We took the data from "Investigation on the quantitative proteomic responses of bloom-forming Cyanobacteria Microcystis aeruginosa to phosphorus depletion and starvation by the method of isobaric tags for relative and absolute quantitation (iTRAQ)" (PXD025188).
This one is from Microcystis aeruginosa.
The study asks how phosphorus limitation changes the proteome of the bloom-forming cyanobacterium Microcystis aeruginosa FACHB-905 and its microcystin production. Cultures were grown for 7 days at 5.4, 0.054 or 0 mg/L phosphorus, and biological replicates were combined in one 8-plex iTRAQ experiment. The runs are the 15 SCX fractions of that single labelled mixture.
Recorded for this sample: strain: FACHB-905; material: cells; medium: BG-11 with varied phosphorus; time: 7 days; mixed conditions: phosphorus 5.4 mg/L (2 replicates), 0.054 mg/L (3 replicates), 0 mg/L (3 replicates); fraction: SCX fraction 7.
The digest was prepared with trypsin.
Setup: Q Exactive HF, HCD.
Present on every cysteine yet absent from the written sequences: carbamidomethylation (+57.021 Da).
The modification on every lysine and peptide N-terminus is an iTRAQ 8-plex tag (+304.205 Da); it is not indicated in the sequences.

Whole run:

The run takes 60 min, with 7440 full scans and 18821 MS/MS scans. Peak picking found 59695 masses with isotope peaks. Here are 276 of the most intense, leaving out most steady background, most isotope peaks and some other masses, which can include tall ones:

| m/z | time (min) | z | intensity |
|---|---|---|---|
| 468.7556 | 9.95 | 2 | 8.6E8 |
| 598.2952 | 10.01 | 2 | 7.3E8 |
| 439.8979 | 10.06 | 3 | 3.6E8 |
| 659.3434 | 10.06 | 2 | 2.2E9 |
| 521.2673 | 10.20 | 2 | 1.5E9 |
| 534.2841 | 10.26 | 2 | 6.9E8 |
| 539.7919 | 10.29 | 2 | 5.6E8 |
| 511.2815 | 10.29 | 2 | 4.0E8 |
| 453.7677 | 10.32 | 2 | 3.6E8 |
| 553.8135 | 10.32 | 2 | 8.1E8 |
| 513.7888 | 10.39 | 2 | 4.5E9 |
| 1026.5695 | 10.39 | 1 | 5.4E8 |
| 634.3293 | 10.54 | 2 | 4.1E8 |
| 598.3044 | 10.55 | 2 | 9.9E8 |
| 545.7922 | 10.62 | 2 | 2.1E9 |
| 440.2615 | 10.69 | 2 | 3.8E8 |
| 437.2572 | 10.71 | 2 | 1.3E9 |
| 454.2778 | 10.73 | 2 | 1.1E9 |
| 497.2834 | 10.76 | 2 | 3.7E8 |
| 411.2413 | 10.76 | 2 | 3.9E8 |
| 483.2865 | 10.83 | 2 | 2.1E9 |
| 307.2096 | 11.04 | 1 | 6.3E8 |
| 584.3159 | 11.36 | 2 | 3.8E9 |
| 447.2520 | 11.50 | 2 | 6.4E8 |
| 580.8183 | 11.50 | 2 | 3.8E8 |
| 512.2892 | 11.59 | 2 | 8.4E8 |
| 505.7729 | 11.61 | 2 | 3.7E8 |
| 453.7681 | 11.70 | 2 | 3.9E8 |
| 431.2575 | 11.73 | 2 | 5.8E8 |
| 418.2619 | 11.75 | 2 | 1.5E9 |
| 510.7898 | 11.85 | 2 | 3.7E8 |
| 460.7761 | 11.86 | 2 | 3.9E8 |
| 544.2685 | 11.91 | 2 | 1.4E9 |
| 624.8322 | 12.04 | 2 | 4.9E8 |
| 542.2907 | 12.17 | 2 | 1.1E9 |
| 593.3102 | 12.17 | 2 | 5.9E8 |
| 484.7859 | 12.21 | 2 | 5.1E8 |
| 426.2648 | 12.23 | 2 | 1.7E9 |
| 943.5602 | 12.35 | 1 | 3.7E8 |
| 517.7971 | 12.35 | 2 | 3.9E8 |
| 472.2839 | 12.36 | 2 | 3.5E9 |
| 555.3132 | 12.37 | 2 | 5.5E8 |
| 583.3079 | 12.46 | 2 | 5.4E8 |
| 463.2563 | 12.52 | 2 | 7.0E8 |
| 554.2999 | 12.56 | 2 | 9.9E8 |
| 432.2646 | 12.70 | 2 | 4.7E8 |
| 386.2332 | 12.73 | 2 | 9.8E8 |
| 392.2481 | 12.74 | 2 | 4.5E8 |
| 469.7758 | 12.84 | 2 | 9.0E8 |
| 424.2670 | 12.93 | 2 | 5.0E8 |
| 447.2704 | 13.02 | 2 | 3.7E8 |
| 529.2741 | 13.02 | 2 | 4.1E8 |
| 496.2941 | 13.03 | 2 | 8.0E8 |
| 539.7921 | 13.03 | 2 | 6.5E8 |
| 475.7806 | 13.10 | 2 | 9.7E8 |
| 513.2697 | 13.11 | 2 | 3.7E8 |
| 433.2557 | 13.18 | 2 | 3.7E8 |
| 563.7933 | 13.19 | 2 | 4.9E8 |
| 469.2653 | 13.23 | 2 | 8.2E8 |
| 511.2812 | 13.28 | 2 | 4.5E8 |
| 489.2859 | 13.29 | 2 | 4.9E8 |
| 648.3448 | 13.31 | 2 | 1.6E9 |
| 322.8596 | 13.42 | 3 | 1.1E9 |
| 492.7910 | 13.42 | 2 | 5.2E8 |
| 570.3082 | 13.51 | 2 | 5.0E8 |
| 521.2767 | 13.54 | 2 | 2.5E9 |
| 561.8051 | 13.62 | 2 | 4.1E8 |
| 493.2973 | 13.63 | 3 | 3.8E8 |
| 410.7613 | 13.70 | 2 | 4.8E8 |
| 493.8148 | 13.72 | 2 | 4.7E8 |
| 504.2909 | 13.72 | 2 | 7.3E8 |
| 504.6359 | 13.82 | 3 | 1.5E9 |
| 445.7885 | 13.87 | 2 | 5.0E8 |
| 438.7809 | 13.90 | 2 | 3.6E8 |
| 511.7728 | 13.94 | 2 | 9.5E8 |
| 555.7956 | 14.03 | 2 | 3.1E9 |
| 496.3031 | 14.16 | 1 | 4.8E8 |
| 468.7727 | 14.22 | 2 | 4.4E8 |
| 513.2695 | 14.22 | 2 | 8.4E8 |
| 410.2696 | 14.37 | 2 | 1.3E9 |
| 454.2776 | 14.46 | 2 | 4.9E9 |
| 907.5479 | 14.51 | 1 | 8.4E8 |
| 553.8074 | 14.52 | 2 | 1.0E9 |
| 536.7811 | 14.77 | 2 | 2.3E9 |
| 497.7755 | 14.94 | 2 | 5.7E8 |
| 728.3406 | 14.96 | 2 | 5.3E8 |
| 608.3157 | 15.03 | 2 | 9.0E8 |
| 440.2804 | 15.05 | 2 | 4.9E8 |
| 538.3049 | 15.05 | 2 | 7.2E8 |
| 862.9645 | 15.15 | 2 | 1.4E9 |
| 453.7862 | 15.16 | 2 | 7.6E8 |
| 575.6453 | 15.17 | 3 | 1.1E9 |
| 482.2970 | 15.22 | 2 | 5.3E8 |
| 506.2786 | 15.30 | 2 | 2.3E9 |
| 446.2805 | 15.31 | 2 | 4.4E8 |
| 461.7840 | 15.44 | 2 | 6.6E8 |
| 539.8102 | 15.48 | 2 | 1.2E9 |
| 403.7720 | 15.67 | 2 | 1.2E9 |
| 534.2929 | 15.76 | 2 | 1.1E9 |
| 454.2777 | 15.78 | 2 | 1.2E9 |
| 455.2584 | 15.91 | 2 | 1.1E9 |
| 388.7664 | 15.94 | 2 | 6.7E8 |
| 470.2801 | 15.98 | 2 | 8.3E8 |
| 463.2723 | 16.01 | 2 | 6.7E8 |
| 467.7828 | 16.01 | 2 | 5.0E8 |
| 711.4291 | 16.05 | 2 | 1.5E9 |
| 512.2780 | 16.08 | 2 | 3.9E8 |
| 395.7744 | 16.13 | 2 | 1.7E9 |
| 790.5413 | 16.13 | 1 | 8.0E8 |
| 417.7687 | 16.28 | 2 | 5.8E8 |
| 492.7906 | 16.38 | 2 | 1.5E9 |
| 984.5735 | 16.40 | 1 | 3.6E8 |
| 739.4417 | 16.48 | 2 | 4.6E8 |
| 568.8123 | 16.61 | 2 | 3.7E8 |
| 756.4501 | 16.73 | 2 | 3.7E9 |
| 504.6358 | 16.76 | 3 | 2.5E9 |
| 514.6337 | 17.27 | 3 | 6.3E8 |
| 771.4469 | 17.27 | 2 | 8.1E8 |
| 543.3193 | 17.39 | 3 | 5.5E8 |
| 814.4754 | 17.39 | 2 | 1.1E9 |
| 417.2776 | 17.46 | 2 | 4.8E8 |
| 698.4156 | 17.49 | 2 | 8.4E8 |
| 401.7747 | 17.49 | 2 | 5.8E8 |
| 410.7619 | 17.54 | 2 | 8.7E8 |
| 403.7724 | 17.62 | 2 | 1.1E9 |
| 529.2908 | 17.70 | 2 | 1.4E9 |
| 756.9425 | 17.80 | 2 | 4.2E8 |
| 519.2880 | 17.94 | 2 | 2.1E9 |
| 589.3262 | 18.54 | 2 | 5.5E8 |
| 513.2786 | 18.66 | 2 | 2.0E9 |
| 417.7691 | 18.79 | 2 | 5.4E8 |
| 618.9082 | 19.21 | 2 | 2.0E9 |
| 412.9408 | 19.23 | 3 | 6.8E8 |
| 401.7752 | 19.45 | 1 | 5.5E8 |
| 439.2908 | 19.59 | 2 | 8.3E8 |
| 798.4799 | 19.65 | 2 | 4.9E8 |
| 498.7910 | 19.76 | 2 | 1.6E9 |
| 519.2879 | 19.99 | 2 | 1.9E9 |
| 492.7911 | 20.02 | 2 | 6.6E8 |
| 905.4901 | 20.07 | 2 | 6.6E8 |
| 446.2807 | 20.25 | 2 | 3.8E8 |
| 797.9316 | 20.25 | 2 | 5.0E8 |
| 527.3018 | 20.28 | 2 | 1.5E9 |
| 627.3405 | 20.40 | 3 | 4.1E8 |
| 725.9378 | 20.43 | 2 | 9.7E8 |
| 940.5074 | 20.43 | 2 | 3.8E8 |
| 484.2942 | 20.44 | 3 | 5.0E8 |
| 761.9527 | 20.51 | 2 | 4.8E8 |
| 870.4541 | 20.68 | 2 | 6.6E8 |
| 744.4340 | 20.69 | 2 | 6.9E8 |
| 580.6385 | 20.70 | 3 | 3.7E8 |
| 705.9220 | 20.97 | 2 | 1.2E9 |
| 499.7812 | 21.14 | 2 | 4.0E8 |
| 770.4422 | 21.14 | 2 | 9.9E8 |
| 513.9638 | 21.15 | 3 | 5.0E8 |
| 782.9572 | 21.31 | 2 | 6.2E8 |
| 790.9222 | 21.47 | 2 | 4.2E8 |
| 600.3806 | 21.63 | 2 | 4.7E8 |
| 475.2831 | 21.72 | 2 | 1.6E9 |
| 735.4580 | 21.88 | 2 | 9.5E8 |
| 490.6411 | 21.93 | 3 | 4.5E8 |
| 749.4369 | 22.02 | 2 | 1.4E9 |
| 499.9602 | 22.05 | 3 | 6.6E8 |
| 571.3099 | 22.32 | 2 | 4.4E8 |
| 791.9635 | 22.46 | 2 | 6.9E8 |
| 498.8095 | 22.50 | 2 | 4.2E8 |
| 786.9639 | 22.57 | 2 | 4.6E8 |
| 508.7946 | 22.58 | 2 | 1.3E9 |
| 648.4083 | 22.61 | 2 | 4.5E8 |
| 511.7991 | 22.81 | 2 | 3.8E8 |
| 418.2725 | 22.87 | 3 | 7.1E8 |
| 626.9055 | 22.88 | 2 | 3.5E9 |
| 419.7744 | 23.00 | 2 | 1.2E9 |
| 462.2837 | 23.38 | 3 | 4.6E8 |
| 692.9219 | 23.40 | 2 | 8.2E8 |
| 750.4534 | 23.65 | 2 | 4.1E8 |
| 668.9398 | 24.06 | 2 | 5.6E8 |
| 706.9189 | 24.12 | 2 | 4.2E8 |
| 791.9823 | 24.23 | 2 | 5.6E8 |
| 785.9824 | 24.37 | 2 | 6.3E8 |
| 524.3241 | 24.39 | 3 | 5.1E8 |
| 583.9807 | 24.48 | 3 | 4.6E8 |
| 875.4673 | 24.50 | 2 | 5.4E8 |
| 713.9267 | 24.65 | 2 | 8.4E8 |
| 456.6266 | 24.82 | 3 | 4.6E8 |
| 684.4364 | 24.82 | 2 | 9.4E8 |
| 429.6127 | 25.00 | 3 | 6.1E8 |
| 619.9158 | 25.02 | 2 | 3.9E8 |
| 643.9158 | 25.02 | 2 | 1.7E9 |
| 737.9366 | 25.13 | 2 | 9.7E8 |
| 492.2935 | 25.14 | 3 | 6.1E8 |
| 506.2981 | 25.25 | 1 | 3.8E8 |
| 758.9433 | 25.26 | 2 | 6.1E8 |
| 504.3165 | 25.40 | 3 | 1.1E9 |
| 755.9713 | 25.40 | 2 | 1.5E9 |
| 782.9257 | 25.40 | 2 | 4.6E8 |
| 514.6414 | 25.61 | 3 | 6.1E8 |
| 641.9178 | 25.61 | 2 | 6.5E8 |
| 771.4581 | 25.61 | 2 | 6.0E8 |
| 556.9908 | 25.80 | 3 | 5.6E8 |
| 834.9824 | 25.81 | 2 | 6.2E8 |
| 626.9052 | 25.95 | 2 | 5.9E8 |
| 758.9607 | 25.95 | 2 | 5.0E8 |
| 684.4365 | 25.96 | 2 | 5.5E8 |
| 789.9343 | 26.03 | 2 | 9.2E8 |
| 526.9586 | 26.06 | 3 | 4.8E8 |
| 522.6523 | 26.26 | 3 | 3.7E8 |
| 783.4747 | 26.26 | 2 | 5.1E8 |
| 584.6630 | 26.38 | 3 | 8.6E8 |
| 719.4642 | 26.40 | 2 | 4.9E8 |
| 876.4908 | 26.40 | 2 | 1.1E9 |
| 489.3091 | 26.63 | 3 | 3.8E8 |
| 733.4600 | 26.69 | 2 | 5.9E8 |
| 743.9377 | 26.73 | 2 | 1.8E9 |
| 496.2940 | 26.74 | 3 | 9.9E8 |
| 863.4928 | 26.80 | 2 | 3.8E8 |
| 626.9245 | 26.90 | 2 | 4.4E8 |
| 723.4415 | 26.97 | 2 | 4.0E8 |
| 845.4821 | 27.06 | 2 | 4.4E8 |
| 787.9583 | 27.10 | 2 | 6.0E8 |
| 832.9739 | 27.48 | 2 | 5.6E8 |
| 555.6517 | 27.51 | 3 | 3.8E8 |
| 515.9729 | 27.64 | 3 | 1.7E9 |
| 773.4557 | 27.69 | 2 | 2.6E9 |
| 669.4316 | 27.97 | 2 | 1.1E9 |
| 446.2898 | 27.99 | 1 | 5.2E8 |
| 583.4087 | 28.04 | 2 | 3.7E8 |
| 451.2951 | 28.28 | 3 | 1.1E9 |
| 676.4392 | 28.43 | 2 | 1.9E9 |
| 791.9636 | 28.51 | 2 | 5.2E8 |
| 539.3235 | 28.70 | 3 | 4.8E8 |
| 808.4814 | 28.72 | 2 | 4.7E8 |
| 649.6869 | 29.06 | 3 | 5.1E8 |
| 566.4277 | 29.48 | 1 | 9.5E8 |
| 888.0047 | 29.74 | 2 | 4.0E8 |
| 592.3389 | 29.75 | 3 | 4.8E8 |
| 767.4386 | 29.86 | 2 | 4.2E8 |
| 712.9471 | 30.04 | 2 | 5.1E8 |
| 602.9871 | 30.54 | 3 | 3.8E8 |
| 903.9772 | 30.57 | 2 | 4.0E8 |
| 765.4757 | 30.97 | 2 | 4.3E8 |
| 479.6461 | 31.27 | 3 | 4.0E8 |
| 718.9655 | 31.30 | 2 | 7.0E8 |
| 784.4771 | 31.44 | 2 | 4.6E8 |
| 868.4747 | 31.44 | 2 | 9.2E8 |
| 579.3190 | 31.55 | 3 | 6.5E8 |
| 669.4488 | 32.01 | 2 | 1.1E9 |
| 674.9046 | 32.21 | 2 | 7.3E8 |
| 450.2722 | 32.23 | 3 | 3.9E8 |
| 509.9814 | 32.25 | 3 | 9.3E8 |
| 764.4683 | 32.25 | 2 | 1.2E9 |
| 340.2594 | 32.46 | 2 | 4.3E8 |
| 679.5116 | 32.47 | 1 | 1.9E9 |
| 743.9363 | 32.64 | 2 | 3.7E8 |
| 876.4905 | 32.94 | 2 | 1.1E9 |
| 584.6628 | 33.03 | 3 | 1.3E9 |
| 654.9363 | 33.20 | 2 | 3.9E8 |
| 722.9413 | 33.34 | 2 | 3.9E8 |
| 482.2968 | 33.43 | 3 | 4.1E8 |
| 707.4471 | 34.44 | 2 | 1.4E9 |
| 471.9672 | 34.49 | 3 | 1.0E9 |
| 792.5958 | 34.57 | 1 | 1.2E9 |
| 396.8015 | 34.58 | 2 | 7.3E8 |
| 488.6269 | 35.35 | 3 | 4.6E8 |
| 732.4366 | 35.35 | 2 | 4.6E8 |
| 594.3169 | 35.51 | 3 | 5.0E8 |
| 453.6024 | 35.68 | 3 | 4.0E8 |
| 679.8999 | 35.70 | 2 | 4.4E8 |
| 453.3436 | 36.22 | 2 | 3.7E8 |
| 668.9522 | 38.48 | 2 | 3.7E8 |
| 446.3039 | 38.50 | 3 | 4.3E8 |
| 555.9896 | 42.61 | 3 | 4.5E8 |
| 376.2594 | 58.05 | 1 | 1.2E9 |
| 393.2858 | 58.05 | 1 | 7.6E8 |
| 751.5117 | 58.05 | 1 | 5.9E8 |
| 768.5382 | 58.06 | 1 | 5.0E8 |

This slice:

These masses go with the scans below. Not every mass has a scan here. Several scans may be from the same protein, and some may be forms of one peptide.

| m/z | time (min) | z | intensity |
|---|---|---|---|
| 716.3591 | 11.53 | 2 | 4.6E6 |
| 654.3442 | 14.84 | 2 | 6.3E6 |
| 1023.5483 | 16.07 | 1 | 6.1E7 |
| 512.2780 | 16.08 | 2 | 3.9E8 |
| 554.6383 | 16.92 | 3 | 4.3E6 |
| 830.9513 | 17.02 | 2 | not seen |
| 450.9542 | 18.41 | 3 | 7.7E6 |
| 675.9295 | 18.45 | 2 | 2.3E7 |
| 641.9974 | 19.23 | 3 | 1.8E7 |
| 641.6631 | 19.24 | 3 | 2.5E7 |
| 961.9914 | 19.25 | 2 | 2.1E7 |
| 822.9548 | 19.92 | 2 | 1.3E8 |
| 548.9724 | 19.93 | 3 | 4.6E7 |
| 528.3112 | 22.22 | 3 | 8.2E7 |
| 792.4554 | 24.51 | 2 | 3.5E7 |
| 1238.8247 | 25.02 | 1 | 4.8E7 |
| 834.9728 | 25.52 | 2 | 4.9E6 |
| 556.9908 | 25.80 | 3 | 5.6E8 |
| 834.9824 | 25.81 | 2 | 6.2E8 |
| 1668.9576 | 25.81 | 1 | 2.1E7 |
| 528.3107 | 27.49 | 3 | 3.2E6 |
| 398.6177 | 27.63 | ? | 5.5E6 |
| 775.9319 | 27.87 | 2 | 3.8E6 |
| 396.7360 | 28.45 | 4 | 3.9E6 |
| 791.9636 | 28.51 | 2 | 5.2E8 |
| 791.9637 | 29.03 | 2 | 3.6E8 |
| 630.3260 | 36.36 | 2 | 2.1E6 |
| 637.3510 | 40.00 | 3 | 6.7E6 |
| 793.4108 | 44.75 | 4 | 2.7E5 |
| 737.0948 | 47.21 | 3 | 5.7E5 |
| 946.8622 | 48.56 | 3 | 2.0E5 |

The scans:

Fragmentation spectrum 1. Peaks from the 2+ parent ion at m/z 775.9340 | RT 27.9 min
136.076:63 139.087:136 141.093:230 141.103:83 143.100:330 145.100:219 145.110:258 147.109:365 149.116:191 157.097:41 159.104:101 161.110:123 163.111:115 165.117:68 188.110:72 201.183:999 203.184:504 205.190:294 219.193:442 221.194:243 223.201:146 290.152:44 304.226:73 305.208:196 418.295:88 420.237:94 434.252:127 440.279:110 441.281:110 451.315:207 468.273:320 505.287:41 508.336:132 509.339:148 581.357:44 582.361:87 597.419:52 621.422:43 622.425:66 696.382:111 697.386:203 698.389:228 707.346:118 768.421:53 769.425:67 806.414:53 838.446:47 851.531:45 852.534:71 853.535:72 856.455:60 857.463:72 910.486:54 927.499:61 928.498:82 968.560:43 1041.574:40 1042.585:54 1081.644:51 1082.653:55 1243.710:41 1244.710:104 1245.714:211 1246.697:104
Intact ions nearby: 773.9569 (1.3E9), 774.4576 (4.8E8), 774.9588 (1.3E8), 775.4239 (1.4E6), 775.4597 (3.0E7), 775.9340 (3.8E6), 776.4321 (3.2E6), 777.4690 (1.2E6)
Suggested sequence: EASDVFFK (confidence 70%)
Matched peaks:
305.208 → whole tag
434.252 → b1
451.315 → y1
505.287 → b2
581.357 → y2-NH3
707.346 → b4
806.414 → b5

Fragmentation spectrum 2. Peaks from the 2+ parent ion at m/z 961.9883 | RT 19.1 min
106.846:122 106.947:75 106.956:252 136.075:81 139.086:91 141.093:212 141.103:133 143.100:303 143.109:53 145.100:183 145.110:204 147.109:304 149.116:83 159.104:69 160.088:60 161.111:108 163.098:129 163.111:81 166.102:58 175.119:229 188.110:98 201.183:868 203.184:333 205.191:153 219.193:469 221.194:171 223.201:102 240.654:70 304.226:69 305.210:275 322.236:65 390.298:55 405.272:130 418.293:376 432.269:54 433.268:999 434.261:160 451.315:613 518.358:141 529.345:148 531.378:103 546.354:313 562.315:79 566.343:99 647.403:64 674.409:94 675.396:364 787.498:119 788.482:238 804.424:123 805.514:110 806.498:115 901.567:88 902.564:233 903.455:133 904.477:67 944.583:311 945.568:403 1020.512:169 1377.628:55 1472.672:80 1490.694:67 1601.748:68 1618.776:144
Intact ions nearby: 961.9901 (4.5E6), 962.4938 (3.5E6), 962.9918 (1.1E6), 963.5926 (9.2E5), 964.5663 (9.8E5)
Suggested sequence: QIEETDSSYDK (confidence 99%)
Matched peaks:
136.075 → imm(Y)
305.210 → whole tag
405.272 → a1
433.268 → b1
451.315 → y1
518.358 → a2
546.354 → b2
566.343 → y2
647.403 → a3
675.396 → b3
1020.512 → b6
1377.628 → y9
1472.672 → b10
1490.694 → y10

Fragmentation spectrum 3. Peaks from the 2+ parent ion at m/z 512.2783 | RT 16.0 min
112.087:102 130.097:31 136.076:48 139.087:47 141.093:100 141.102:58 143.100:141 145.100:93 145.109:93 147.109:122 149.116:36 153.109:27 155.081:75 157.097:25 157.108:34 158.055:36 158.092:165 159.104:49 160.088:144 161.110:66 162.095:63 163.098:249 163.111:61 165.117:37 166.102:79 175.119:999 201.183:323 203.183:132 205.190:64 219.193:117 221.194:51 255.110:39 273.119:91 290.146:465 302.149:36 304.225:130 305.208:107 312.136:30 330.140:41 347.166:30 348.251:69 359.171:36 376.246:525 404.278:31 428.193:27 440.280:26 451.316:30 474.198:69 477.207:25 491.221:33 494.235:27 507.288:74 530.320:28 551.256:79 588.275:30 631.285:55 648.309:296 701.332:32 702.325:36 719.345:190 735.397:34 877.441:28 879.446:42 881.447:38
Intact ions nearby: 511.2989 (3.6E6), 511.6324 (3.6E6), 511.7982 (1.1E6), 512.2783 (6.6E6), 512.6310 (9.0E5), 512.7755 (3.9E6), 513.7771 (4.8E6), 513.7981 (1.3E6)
Suggested sequence: APGFGDR (confidence 99%)
Matched peaks:
112.087 → imm(R-NH3)
155.081 → int. PG
157.108 → y1-H2O
158.092 → y1-NH3
175.119 → y1
273.119 → y2-NH3
290.146 → y2
302.149 → int. PGF
330.140 → y3-NH3
347.166 → y3
348.251 → a1
359.171 → int. PGFG
376.246 → b1
474.198 → int. PGFGD
477.207 → y4-NH3
494.235 → y4
530.320 → b3
551.256 → y5
631.285 → y6-NH3
648.309 → y6

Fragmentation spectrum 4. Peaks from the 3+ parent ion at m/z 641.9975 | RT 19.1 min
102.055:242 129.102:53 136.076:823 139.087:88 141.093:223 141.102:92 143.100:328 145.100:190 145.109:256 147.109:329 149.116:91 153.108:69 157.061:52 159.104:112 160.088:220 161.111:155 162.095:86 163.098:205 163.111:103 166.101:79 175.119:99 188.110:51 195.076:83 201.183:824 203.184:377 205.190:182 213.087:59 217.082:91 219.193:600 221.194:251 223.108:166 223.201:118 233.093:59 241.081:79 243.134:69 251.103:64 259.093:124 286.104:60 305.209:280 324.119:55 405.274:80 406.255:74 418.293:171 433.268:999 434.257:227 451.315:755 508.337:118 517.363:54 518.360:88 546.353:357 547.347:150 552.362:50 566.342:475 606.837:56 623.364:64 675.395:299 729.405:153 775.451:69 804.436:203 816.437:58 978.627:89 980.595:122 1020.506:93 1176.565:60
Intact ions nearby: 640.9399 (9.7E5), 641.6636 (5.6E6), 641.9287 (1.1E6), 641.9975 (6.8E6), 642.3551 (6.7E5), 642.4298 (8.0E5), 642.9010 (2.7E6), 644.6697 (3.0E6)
Suggested sequence: QIEETDSSYDK at M+1 (confidence 99%)
Matched peaks:
102.055 → imm(E)
136.076 → imm(Y)
305.209 → whole tag
405.274 → a1
433.268 → b1
451.315 → y1
518.360 → a2
546.353 → b2
566.342 → y2
675.395 → b3
729.405 → y3
804.436 → b4
816.437 → y4
1020.506 → b6
1176.565 → b8-H2O

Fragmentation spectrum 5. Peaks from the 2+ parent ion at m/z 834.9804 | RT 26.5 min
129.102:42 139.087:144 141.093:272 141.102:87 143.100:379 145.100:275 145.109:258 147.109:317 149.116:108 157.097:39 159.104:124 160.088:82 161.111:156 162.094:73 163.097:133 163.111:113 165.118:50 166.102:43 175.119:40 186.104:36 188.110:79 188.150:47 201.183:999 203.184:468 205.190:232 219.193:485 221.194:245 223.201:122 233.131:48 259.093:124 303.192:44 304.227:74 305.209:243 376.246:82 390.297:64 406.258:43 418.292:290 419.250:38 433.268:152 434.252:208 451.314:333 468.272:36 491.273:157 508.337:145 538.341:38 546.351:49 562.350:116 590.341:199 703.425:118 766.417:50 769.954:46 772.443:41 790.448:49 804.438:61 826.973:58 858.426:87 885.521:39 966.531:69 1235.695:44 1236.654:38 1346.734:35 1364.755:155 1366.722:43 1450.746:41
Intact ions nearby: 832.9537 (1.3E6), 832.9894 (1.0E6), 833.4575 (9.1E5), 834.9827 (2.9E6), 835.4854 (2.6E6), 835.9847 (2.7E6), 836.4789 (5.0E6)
Suggested sequence: EGVISLEEGK (confidence 99%)
Matched peaks:
305.209 → whole tag
406.258 → a1
434.252 → b1
451.314 → y1
491.273 → b2
508.337 → y2
562.350 → a3
590.341 → b3
703.425 → b4
766.417 → y4
772.443 → b5-H2O
790.448 → b5
885.521 → b6-H2O
966.531 → y6
1235.695 → y9

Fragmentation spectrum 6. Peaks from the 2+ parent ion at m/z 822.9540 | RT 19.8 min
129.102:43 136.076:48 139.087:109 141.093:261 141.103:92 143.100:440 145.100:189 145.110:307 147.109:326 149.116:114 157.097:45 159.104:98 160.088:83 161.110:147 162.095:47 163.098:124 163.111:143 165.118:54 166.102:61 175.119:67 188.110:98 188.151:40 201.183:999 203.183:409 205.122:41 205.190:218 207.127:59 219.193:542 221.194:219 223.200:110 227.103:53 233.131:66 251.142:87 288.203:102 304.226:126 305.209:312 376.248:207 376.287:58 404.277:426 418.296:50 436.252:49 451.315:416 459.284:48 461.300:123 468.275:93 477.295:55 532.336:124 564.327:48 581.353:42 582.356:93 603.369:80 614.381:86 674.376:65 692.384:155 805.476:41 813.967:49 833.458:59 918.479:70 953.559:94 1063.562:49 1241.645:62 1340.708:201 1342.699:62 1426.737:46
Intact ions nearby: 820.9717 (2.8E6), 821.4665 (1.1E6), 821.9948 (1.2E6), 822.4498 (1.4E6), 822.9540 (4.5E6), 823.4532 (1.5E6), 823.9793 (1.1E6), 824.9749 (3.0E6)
Suggested sequence: VGAATETEMK (confidence 99%)
Matched peaks:
305.209 → whole tag
376.287 → a1
404.277 → b1
451.315 → y1
461.300 → b2
532.336 → b3
582.356 → y2
603.369 → b4
833.458 → b6
1063.562 → b8
1241.645 → y9

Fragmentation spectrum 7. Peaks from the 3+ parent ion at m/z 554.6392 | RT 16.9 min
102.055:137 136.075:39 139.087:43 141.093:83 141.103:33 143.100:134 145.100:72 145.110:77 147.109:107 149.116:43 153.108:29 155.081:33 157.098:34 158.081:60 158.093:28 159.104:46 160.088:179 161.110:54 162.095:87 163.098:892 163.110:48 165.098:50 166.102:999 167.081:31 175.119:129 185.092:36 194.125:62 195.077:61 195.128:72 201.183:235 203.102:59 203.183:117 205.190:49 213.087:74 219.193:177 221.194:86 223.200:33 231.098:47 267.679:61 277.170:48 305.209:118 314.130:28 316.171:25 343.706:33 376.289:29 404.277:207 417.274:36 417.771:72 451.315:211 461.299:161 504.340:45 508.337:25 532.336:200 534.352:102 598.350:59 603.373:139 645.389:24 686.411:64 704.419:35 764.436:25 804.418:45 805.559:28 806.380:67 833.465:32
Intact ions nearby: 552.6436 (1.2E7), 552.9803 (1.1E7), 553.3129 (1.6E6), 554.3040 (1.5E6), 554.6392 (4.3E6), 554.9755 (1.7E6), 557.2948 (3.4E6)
Suggested sequence: VGAATETEM(+15.99)K at M+1 (confidence 99%)
Matched peaks:
102.055 → imm(E)
305.209 → whole tag
404.277 → b1
451.315 → y1
461.299 → b2
504.340 → a3
532.336 → b3
534.352 → y2-CH4SO
598.350 → y2
603.373 → b4
686.411 → b5-H2O
704.419 → b5
764.436 → y4-CH4SO
833.465 → b6

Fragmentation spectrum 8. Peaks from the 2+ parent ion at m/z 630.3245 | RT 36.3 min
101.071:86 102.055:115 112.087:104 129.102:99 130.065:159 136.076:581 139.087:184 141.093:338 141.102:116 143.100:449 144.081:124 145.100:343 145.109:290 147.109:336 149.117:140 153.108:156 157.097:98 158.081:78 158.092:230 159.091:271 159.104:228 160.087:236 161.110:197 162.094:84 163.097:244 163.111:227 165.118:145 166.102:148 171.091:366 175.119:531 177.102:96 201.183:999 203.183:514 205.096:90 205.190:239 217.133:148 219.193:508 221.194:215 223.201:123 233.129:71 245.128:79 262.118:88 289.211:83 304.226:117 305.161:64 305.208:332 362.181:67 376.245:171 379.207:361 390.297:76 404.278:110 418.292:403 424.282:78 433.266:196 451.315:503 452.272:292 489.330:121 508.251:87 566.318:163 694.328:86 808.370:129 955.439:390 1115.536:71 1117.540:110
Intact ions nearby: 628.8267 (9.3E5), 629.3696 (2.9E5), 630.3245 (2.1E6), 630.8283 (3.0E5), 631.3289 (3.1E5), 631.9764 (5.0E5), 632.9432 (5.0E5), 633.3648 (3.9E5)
Suggested sequence: FNWEGFR (confidence 85%)
Matched peaks:
102.055 → imm(E)
112.087 → imm(R-NH3)
158.092 → y1-NH3
159.091 → imm(W)
175.119 → y1
305.161 → y2-NH3
305.208 → whole tag
362.181 → y3-NH3
379.207 → y3
424.282 → a1
508.251 → y4
566.318 → b2
694.328 → y5
808.370 → y6

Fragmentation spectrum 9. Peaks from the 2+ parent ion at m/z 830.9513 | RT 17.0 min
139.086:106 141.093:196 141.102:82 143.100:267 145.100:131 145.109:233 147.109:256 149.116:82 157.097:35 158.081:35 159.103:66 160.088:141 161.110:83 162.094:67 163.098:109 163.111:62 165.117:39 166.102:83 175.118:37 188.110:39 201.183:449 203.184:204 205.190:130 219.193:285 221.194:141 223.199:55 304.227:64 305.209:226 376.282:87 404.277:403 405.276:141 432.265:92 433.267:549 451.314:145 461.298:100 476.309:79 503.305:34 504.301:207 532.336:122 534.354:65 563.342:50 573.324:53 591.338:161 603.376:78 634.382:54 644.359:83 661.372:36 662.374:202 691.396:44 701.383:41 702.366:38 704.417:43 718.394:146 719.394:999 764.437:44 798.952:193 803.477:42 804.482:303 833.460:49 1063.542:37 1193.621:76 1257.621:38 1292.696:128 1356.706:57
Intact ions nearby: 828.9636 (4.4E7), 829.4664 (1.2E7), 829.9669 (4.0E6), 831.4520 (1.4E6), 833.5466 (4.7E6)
Compared with scan 6, the neutral mass is about 15.99 Da heavier. Shared peaks include scan 6's b1, b2, b3, b4, b6, b8 and y1. Shifted by that mass: scan 6's y9 to 1257.621.
Suggested sequence: VGAATETEM(+15.99)K (confidence 90%)
Matched peaks:
305.209 → whole tag
376.282 → a1
404.277 → b1
451.314 → y1
461.298 → b2
532.336 → b3
534.354 → y2-CH4SO
603.376 → b4
704.417 → b5
764.437 → y4-CH4SO
798.952 → p-CH4SO²⁺
833.460 → b6
1063.542 → b8
1193.621 → y9-CH4SO
1257.621 → y9

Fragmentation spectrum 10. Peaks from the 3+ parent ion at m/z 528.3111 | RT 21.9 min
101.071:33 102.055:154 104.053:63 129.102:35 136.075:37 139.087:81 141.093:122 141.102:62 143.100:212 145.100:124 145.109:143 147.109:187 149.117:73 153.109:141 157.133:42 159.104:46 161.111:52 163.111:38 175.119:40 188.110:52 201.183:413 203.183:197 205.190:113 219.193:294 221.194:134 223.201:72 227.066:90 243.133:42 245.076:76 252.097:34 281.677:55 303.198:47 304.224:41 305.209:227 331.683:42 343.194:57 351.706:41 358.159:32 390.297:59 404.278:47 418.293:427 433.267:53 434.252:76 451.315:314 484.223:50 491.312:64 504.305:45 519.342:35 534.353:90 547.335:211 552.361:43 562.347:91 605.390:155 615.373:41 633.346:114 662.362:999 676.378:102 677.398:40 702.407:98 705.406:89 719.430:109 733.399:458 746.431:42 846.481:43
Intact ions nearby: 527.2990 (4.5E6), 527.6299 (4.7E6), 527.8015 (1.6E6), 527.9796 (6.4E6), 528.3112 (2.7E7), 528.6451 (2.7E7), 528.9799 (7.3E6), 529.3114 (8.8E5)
Suggested sequence: IEDALNATK (confidence 50%) / LEDAINATK (confidence 50%)
The sequence fits with Ile and with Leu.
Matched peaks (best match):
102.055 → imm(E)
303.198 → y3-H2O²⁺
305.209 → whole tag
390.297 → a1
418.293 → b1
451.315 → y1
519.342 → a2
534.353 → y2-H2O
547.335 → b2
552.361 → y2
605.390 → y3-H2O
662.362 → b3
705.406 → a4
719.430 → y4-H2O
733.399 → b4
846.481 → b5

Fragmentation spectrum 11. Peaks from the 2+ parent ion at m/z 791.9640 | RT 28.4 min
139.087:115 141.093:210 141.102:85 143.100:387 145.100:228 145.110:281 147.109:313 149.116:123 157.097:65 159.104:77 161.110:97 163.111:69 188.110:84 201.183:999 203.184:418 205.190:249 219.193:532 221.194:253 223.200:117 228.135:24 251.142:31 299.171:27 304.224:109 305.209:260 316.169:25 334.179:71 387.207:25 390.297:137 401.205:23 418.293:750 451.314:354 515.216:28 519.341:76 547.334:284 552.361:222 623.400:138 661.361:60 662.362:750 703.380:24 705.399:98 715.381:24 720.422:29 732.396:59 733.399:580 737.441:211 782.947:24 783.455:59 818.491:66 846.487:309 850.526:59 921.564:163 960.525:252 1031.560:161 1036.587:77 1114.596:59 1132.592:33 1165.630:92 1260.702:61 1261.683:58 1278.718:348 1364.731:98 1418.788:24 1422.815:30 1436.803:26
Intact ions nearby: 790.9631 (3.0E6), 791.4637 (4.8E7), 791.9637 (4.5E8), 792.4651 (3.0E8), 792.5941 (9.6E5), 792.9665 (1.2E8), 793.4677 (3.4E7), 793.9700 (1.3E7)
Suggested sequence: IEDALNATK (confidence 50%) / LEDAINATK (confidence 50%)
The sequence fits with Ile and with Leu.
Matched peaks (best match):
228.135 → int. LN
299.171 → int. ALN
305.209 → whole tag
390.297 → a1
418.293 → b1
451.314 → y1
519.341 → a2
547.334 → b2
552.361 → y2
623.400 → y3
662.362 → b3
705.399 → a4
715.381 → b4-H2O
720.422 → y4-NH3
733.399 → b4
737.441 → y4
783.455 → p-NH3²⁺
818.491 → a5
846.487 → b5
850.526 → y5
921.564 → y6
960.525 → b6
1031.560 → b7
1036.587 → y7
1114.596 → b8-H2O
1165.630 → y8

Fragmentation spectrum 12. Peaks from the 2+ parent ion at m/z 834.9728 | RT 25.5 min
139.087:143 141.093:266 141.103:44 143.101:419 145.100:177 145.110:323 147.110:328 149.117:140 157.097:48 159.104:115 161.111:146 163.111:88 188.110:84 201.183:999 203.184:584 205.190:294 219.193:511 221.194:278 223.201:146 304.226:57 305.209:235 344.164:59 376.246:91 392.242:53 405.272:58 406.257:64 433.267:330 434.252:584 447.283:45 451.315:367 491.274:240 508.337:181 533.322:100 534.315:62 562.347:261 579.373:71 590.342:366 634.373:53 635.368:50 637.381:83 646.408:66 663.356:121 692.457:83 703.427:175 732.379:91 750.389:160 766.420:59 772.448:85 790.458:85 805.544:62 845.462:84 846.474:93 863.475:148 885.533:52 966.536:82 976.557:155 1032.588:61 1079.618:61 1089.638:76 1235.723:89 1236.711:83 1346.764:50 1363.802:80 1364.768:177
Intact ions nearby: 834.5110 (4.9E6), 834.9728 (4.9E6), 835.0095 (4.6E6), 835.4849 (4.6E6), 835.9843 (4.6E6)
Same precursor as scan 5. Shared peaks include that scan's b2, b3, b4, b5, y1, y2, y4 and y6.
Suggested sequence: EGVISLEEGK (confidence 90%)
Matched peaks:
305.209 → whole tag
406.257 → a1
434.252 → b1
451.315 → y1
491.274 → b2
508.337 → y2
562.347 → a3
590.342 → b3
637.381 → y3
703.427 → b4
766.420 → y4
772.448 → b5-H2O
790.458 → b5
885.533 → b6-H2O
966.536 → y6
1032.588 → b7
1079.618 → y7
1235.723 → y9

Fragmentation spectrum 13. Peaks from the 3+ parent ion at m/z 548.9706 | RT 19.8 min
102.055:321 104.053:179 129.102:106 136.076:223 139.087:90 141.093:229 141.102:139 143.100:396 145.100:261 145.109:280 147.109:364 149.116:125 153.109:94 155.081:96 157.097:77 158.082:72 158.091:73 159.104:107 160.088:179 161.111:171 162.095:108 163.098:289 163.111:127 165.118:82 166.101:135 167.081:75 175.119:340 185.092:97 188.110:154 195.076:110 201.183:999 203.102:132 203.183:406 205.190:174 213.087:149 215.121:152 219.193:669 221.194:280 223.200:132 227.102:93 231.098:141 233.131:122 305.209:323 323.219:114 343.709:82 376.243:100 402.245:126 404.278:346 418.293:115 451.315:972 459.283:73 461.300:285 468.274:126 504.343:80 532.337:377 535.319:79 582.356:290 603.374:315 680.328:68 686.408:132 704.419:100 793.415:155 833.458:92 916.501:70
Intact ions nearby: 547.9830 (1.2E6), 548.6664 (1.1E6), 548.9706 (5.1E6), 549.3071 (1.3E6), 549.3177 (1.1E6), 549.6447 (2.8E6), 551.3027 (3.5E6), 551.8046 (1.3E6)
Same neutral mass as scan 6, in a different charge state and at about the same time. The peaks in common include that scan's b1, b2, b3, b4, b6, y1 and y2.
Suggested sequence: VGAATETEMK (confidence 99%)
Matched peaks:
102.055 → imm(E)
104.053 → imm(M)
305.209 → whole tag
404.278 → b1
451.315 → y1
461.300 → b2
504.343 → a3
532.337 → b3
582.356 → y2
603.374 → b4
686.408 → b5-H2O
704.419 → b5
833.458 → b6
916.501 → b7-H2O

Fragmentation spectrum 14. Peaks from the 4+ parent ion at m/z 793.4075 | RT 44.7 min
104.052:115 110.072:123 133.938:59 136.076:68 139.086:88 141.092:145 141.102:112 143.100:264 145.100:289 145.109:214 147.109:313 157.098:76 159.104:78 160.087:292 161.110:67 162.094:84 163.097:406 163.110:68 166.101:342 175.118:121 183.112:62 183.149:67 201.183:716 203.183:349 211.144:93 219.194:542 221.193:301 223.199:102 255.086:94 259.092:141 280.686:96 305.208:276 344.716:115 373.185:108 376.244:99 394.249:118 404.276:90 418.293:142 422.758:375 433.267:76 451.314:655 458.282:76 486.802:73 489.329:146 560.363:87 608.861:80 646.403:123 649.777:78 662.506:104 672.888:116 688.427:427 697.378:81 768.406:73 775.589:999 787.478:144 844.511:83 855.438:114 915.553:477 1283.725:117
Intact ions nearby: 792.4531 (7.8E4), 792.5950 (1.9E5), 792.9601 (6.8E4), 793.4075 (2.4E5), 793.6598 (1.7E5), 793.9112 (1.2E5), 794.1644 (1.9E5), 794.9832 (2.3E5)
Suggested sequence: AIAQVGAISAGNDDEVGQMIASAMDK (confidence 90%)
Matched peaks:
104.052 → imm(M)
305.208 → whole tag
373.185 → int. QMI
376.244 → b1
451.314 → y1
489.329 → b2
560.363 → b3
688.427 → b4
697.378 → y3
768.406 → y4
787.478 → b5
844.511 → b6
855.438 → y5
915.553 → b7

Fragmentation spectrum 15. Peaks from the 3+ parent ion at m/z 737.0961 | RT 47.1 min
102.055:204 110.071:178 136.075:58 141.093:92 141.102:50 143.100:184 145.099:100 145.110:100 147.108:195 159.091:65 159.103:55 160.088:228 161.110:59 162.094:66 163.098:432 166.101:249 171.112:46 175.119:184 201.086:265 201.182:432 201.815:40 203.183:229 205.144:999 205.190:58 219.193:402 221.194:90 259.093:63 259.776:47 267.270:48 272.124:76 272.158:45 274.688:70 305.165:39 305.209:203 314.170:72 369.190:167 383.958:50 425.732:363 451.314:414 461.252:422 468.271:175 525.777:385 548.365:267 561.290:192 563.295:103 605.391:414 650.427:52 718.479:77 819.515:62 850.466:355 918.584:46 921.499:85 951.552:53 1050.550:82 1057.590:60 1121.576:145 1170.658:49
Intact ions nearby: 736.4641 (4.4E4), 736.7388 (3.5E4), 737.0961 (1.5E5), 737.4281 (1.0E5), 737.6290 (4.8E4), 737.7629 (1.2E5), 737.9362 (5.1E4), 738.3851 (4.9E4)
Suggested sequence: GM(+15.99)DLLAEAVAVTLGPK (confidence 99%)
Matched peaks:
102.055 → imm(E)
272.124 → int. AEA
272.158 → int. AVT
274.688 → y2²⁺
314.170 → int. LAE
451.314 → y1
548.365 → y2
605.391 → y3
718.479 → y4
819.515 → y5
850.466 → b5
918.584 → y6
921.499 → b6
1050.550 → b7
1121.576 → b8

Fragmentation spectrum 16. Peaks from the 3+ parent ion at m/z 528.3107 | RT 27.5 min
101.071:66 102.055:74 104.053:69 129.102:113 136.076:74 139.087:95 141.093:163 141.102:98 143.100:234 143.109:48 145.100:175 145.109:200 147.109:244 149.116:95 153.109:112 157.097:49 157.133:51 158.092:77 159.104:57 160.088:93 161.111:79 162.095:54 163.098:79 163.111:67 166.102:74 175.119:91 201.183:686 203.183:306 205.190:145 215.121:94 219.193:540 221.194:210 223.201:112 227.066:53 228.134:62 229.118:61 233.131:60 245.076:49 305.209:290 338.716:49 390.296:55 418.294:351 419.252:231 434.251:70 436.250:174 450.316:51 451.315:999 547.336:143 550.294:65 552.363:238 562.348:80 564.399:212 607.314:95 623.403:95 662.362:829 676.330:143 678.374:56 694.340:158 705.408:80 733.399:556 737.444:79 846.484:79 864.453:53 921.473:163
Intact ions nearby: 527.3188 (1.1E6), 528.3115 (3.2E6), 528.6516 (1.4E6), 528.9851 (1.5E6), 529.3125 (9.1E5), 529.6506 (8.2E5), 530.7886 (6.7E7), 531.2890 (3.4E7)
Suggested sequence: IEDALNATK (confidence 50%) / LEDAINATK (confidence 50%)
The sequence fits with Ile and with Leu.
Matched peaks (best match):
102.055 → imm(E)
305.209 → whole tag
390.296 → a1
418.294 → b1
451.315 → y1
547.336 → b2
552.363 → y2
623.403 → y3
662.362 → b3
705.408 → a4
733.399 → b4
737.444 → y4
846.484 → b5

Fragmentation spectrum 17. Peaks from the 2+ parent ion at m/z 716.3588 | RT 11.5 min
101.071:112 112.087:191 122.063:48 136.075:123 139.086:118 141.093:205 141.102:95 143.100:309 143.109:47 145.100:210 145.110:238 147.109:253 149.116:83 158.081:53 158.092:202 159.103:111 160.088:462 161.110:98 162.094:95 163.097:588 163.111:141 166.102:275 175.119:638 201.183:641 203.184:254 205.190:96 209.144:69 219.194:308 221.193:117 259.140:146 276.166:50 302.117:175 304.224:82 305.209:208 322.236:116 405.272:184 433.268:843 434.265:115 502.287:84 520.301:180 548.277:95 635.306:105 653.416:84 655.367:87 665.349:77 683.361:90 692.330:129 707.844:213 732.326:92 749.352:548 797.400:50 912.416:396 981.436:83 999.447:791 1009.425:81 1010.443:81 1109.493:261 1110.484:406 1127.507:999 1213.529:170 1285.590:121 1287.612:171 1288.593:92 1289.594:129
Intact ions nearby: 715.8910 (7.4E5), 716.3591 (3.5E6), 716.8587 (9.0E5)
Suggested sequence: QSYGGSGSQTR (confidence 99%)
Matched peaks:
101.071 → imm(Q)
112.087 → imm(R-NH3)
136.075 → imm(Y)
158.092 → y1-NH3
175.119 → y1
259.140 → y2-NH3
276.166 → y2
405.272 → a1
433.268 → b1
502.287 → b2-H2O
520.301 → b2
548.277 → y5
635.306 → y6
655.367 → a3
665.349 → b3-H2O
683.361 → b3
692.330 → y7
707.844 → p-NH3²⁺
732.326 → y8-NH3
749.352 → y8
797.400 → b5
912.416 → y9
981.436 → y10-H2O
999.447 → y10

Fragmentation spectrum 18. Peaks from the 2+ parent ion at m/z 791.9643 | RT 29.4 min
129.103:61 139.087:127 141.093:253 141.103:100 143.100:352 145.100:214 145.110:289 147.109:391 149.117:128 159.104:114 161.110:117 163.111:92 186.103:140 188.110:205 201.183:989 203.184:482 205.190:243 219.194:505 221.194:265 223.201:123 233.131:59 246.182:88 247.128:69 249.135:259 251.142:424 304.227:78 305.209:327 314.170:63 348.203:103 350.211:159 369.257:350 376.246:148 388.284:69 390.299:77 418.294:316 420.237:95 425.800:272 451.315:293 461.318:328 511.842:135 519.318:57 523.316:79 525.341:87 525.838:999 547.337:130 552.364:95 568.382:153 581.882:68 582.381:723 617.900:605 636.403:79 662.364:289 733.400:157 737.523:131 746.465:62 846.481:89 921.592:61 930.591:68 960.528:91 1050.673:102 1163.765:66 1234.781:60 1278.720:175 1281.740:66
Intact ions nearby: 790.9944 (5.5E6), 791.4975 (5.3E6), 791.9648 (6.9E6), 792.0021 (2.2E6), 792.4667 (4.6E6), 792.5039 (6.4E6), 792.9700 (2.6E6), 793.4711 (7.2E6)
Suggested sequence: IEDALNATK (confidence 45%) / LEDAINATK (confidence 45%)
The sequence fits with Ile and with Leu.
Matched peaks (best match):
305.209 → whole tag
390.299 → a1
418.294 → b1
451.315 → y1
547.337 → b2
552.364 → y2
662.364 → b3
733.400 → b4
846.481 → b5
960.528 → b6

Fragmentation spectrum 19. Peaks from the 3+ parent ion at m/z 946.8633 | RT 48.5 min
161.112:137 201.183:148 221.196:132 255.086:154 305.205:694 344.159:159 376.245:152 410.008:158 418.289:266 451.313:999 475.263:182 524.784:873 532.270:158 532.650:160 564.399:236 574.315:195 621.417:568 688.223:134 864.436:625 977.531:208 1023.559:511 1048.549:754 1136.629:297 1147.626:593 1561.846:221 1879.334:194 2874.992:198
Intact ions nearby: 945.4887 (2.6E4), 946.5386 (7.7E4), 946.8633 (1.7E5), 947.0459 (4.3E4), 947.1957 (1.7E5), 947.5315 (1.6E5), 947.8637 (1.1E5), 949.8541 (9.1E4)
Suggested sequence: AMLEDIAVLTGGQVISEDAGLK (confidence 90%)
Matched peaks:
376.245 → b1
451.313 → y1
564.399 → y2
621.417 → y3
864.436 → b5
977.531 → b6
1023.559 → y7
1048.549 → b7
1136.629 → y8
1147.626 → b8
1561.846 → y13-NH3

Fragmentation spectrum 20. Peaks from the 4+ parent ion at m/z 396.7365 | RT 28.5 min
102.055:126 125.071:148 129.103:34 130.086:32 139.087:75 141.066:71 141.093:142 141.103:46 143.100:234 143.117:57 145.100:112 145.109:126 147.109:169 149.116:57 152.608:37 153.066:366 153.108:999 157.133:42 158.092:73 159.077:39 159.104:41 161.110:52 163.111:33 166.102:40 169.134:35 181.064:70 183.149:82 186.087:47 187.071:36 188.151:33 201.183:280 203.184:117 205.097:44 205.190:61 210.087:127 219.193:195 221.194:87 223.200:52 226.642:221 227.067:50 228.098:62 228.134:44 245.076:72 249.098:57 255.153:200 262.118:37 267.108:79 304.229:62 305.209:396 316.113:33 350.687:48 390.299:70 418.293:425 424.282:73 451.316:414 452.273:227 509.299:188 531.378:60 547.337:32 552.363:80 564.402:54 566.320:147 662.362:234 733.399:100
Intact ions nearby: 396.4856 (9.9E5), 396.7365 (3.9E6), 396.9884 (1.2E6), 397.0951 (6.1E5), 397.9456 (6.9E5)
Suggested sequence: IEDALNATK at M+1 (confidence 50%) / LEDAINATK at M+1 (confidence 50%)
The sequence fits with Ile and with Leu.
Matched peaks (best match):
102.055 → imm(E)
305.209 → whole tag
316.113 → int. EDA
390.299 → a1
418.293 → b1
451.316 → y1
547.337 → b2
552.363 → y2
662.362 → b3
733.399 → b4

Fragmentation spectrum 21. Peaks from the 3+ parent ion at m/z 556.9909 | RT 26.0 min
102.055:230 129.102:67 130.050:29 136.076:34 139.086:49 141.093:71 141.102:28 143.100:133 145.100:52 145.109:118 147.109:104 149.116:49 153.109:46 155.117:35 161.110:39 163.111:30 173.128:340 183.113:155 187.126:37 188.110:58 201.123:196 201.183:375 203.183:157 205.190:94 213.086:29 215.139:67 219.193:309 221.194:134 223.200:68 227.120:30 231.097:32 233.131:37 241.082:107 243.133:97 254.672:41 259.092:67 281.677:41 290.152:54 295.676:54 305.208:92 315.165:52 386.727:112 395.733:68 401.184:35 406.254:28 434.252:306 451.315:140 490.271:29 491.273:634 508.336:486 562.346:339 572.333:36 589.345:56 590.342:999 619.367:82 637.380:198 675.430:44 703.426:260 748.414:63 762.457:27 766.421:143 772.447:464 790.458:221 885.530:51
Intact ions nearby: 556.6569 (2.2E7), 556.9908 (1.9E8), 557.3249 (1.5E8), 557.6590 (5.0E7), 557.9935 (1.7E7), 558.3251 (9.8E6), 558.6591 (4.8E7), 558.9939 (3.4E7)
Same neutral mass as scan 5, in a different charge state and at about the same time. Shared peaks include scan 5's b1, b2, b3, b4, b5, y1, y2 and y4.
Suggested sequence: EGVISLEEGK (confidence 99%)
Matched peaks:
102.055 → imm(E)
173.128 → int. IS-CO
183.113 → int. IS-H2O
201.123 → int. IS
215.139 → int. LE-CO
231.097 → int. EE-CO
241.082 → int. EE-H2O
243.133 → int. LE
254.672 → y2²⁺
259.092 → int. EE
305.208 → whole tag
406.254 → a1
434.252 → b1
451.315 → y1
491.273 → b2
508.336 → y2
562.346 → a3
572.333 → b3-H2O
590.342 → b3
619.367 → y3-H2O
637.380 → y3
675.430 → a4
703.426 → b4
748.414 → y4-H2O
762.457 → a5
766.421 → y4
772.447 → b5-H2O
790.458 → b5
885.530 → b6-H2O

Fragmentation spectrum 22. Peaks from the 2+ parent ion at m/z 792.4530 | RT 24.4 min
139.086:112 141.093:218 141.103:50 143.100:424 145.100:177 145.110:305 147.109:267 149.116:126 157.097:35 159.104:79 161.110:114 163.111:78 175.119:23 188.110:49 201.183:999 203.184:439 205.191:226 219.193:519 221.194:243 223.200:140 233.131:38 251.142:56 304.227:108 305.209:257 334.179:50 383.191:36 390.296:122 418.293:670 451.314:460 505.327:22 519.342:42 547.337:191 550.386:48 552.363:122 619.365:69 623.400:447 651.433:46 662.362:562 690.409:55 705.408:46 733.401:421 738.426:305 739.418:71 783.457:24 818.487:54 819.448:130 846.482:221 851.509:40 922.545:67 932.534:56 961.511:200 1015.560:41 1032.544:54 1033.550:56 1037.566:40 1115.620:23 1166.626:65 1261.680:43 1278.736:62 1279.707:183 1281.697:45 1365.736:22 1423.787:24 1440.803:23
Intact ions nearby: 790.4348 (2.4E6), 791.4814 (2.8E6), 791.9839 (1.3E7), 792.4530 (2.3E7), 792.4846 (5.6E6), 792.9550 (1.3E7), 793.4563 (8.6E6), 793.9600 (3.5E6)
Suggested sequence: IEDALN(+0.98)ATK (confidence 50%) / LEDAIN(+0.98)ATK (confidence 50%)
The sequence fits with Ile and with Leu.
Matched peaks (best match):
305.209 → whole tag
390.296 → a1
418.293 → b1
451.314 → y1
519.342 → a2
547.337 → b2
552.363 → y2
623.400 → y3
662.362 → b3
705.408 → a4
733.401 → b4
738.426 → y4
783.457 → p-H2O²⁺
818.487 → a5
846.482 → b5
851.509 → y5
922.545 → y6
961.511 → b6
1032.544 → b7
1033.550 → b7 isotope
1037.566 → y7

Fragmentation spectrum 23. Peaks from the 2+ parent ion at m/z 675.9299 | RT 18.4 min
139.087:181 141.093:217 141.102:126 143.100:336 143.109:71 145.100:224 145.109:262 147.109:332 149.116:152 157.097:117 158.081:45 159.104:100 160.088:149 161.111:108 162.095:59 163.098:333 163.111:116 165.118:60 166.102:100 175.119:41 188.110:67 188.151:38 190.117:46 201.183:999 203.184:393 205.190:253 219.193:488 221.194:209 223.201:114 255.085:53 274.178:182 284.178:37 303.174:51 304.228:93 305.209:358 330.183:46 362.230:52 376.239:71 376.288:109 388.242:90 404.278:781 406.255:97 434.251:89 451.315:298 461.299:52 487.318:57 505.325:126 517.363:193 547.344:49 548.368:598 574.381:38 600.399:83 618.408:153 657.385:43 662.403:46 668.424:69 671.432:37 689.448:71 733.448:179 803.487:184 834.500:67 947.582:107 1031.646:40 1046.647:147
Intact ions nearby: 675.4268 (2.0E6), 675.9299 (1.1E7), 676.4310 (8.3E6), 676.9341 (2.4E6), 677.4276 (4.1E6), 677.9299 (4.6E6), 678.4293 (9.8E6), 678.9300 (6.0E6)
Suggested sequence: VITANPK (confidence 99%)
Matched peaks:
305.209 → whole tag
376.288 → a1
404.278 → b1
451.315 → y1
517.363 → b2
548.368 → y2
600.399 → b3-H2O
618.408 → b3
662.403 → y3
671.432 → b4-H2O
689.448 → b4
733.448 → y4
803.487 → b5
834.500 → y5
947.582 → y6

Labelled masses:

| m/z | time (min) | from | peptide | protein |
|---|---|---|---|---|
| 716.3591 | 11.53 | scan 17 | QSYGGSGSQTR | Sulfate transport system substrate-binding protein (B0JX96) |
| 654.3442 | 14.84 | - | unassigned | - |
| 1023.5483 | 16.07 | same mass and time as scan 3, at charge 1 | APGFGDR | groEL1 |
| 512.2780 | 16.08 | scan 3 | APGFGDR | groEL1 |
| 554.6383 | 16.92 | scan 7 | VGAATETEM(+15.99)K at M+1 | groEL1 |
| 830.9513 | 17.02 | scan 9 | VGAATETEM(+15.99)K | groEL1 |
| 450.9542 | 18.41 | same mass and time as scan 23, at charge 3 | VITANPK | Sulfate transport system substrate-binding protein (B0JX96) |
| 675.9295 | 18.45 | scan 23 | VITANPK | Sulfate transport system substrate-binding protein (B0JX96) |
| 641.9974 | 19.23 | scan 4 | QIEETDSSYDK at M+1 | groEL1 |
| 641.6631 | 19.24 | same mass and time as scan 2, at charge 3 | QIEETDSSYDK | groEL1 |
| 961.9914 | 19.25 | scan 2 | QIEETDSSYDK | groEL1 |
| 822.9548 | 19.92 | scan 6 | VGAATETEMK | groEL1 |
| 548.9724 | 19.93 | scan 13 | VGAATETEMK | groEL1 |
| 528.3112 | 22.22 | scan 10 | IEDALNATK (I or L uncertain) | groEL1 |
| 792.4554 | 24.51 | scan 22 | IEDALN(+0.98)ATK (I or L uncertain) | groEL1 |
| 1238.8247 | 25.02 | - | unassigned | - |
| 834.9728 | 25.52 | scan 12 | EGVISLEEGK | groEL1 |
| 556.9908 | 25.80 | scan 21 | EGVISLEEGK | groEL1 |
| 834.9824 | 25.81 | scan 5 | EGVISLEEGK | groEL1 |
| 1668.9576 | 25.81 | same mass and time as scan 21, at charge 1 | EGVISLEEGK | groEL1 |
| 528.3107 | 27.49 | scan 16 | IEDALNATK (I or L uncertain) | groEL1 |
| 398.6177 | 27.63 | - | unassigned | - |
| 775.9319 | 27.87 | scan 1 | EASDVFFK (uncertain) | Sulfate transport system substrate-binding protein (B0JX96), if the peptide is right |
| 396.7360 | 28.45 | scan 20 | IEDALNATK at M+1 (I or L uncertain) | groEL1 |
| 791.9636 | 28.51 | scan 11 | IEDALNATK (I or L uncertain) | groEL1 |
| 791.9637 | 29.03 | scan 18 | IEDALNATK (I or L uncertain) | groEL1 |
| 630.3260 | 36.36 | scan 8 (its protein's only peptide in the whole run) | FNWEGFR | TIR domain-containing protein (B0JNX3) (rests on one peptide) |
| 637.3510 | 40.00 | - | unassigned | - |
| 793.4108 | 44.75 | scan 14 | AIAQVGAISAGNDDEVGQMIASAMDK | groEL1 |
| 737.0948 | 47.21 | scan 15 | GM(+15.99)DLLAEAVAVTLGPK | groEL1 |
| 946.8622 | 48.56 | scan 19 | AMLEDIAVLTGGQVISEDAGLK | groEL1 |

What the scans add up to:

- Scans 2, 3, 4, 5, 6, 7, 9, 10, 11, 12, 13, 14, 15, 16, 18, 19, 20, 21 and 22: 8 peptides of Chaperonin GroEL (groEL1, B0JUI2). These scans cover residues 18-33, 142-167, 171-180, 277-283, 286-307, 350-360, 379-388 and 394-402 of its 541 residues.
- Scans 17 and 23: 2 peptides of Sulfate transport system substrate-binding protein (MAE_51610, B0JX96). These scans cover residues 93-103 and 175-181 of its 360 residues. Scan 1 may belong here too.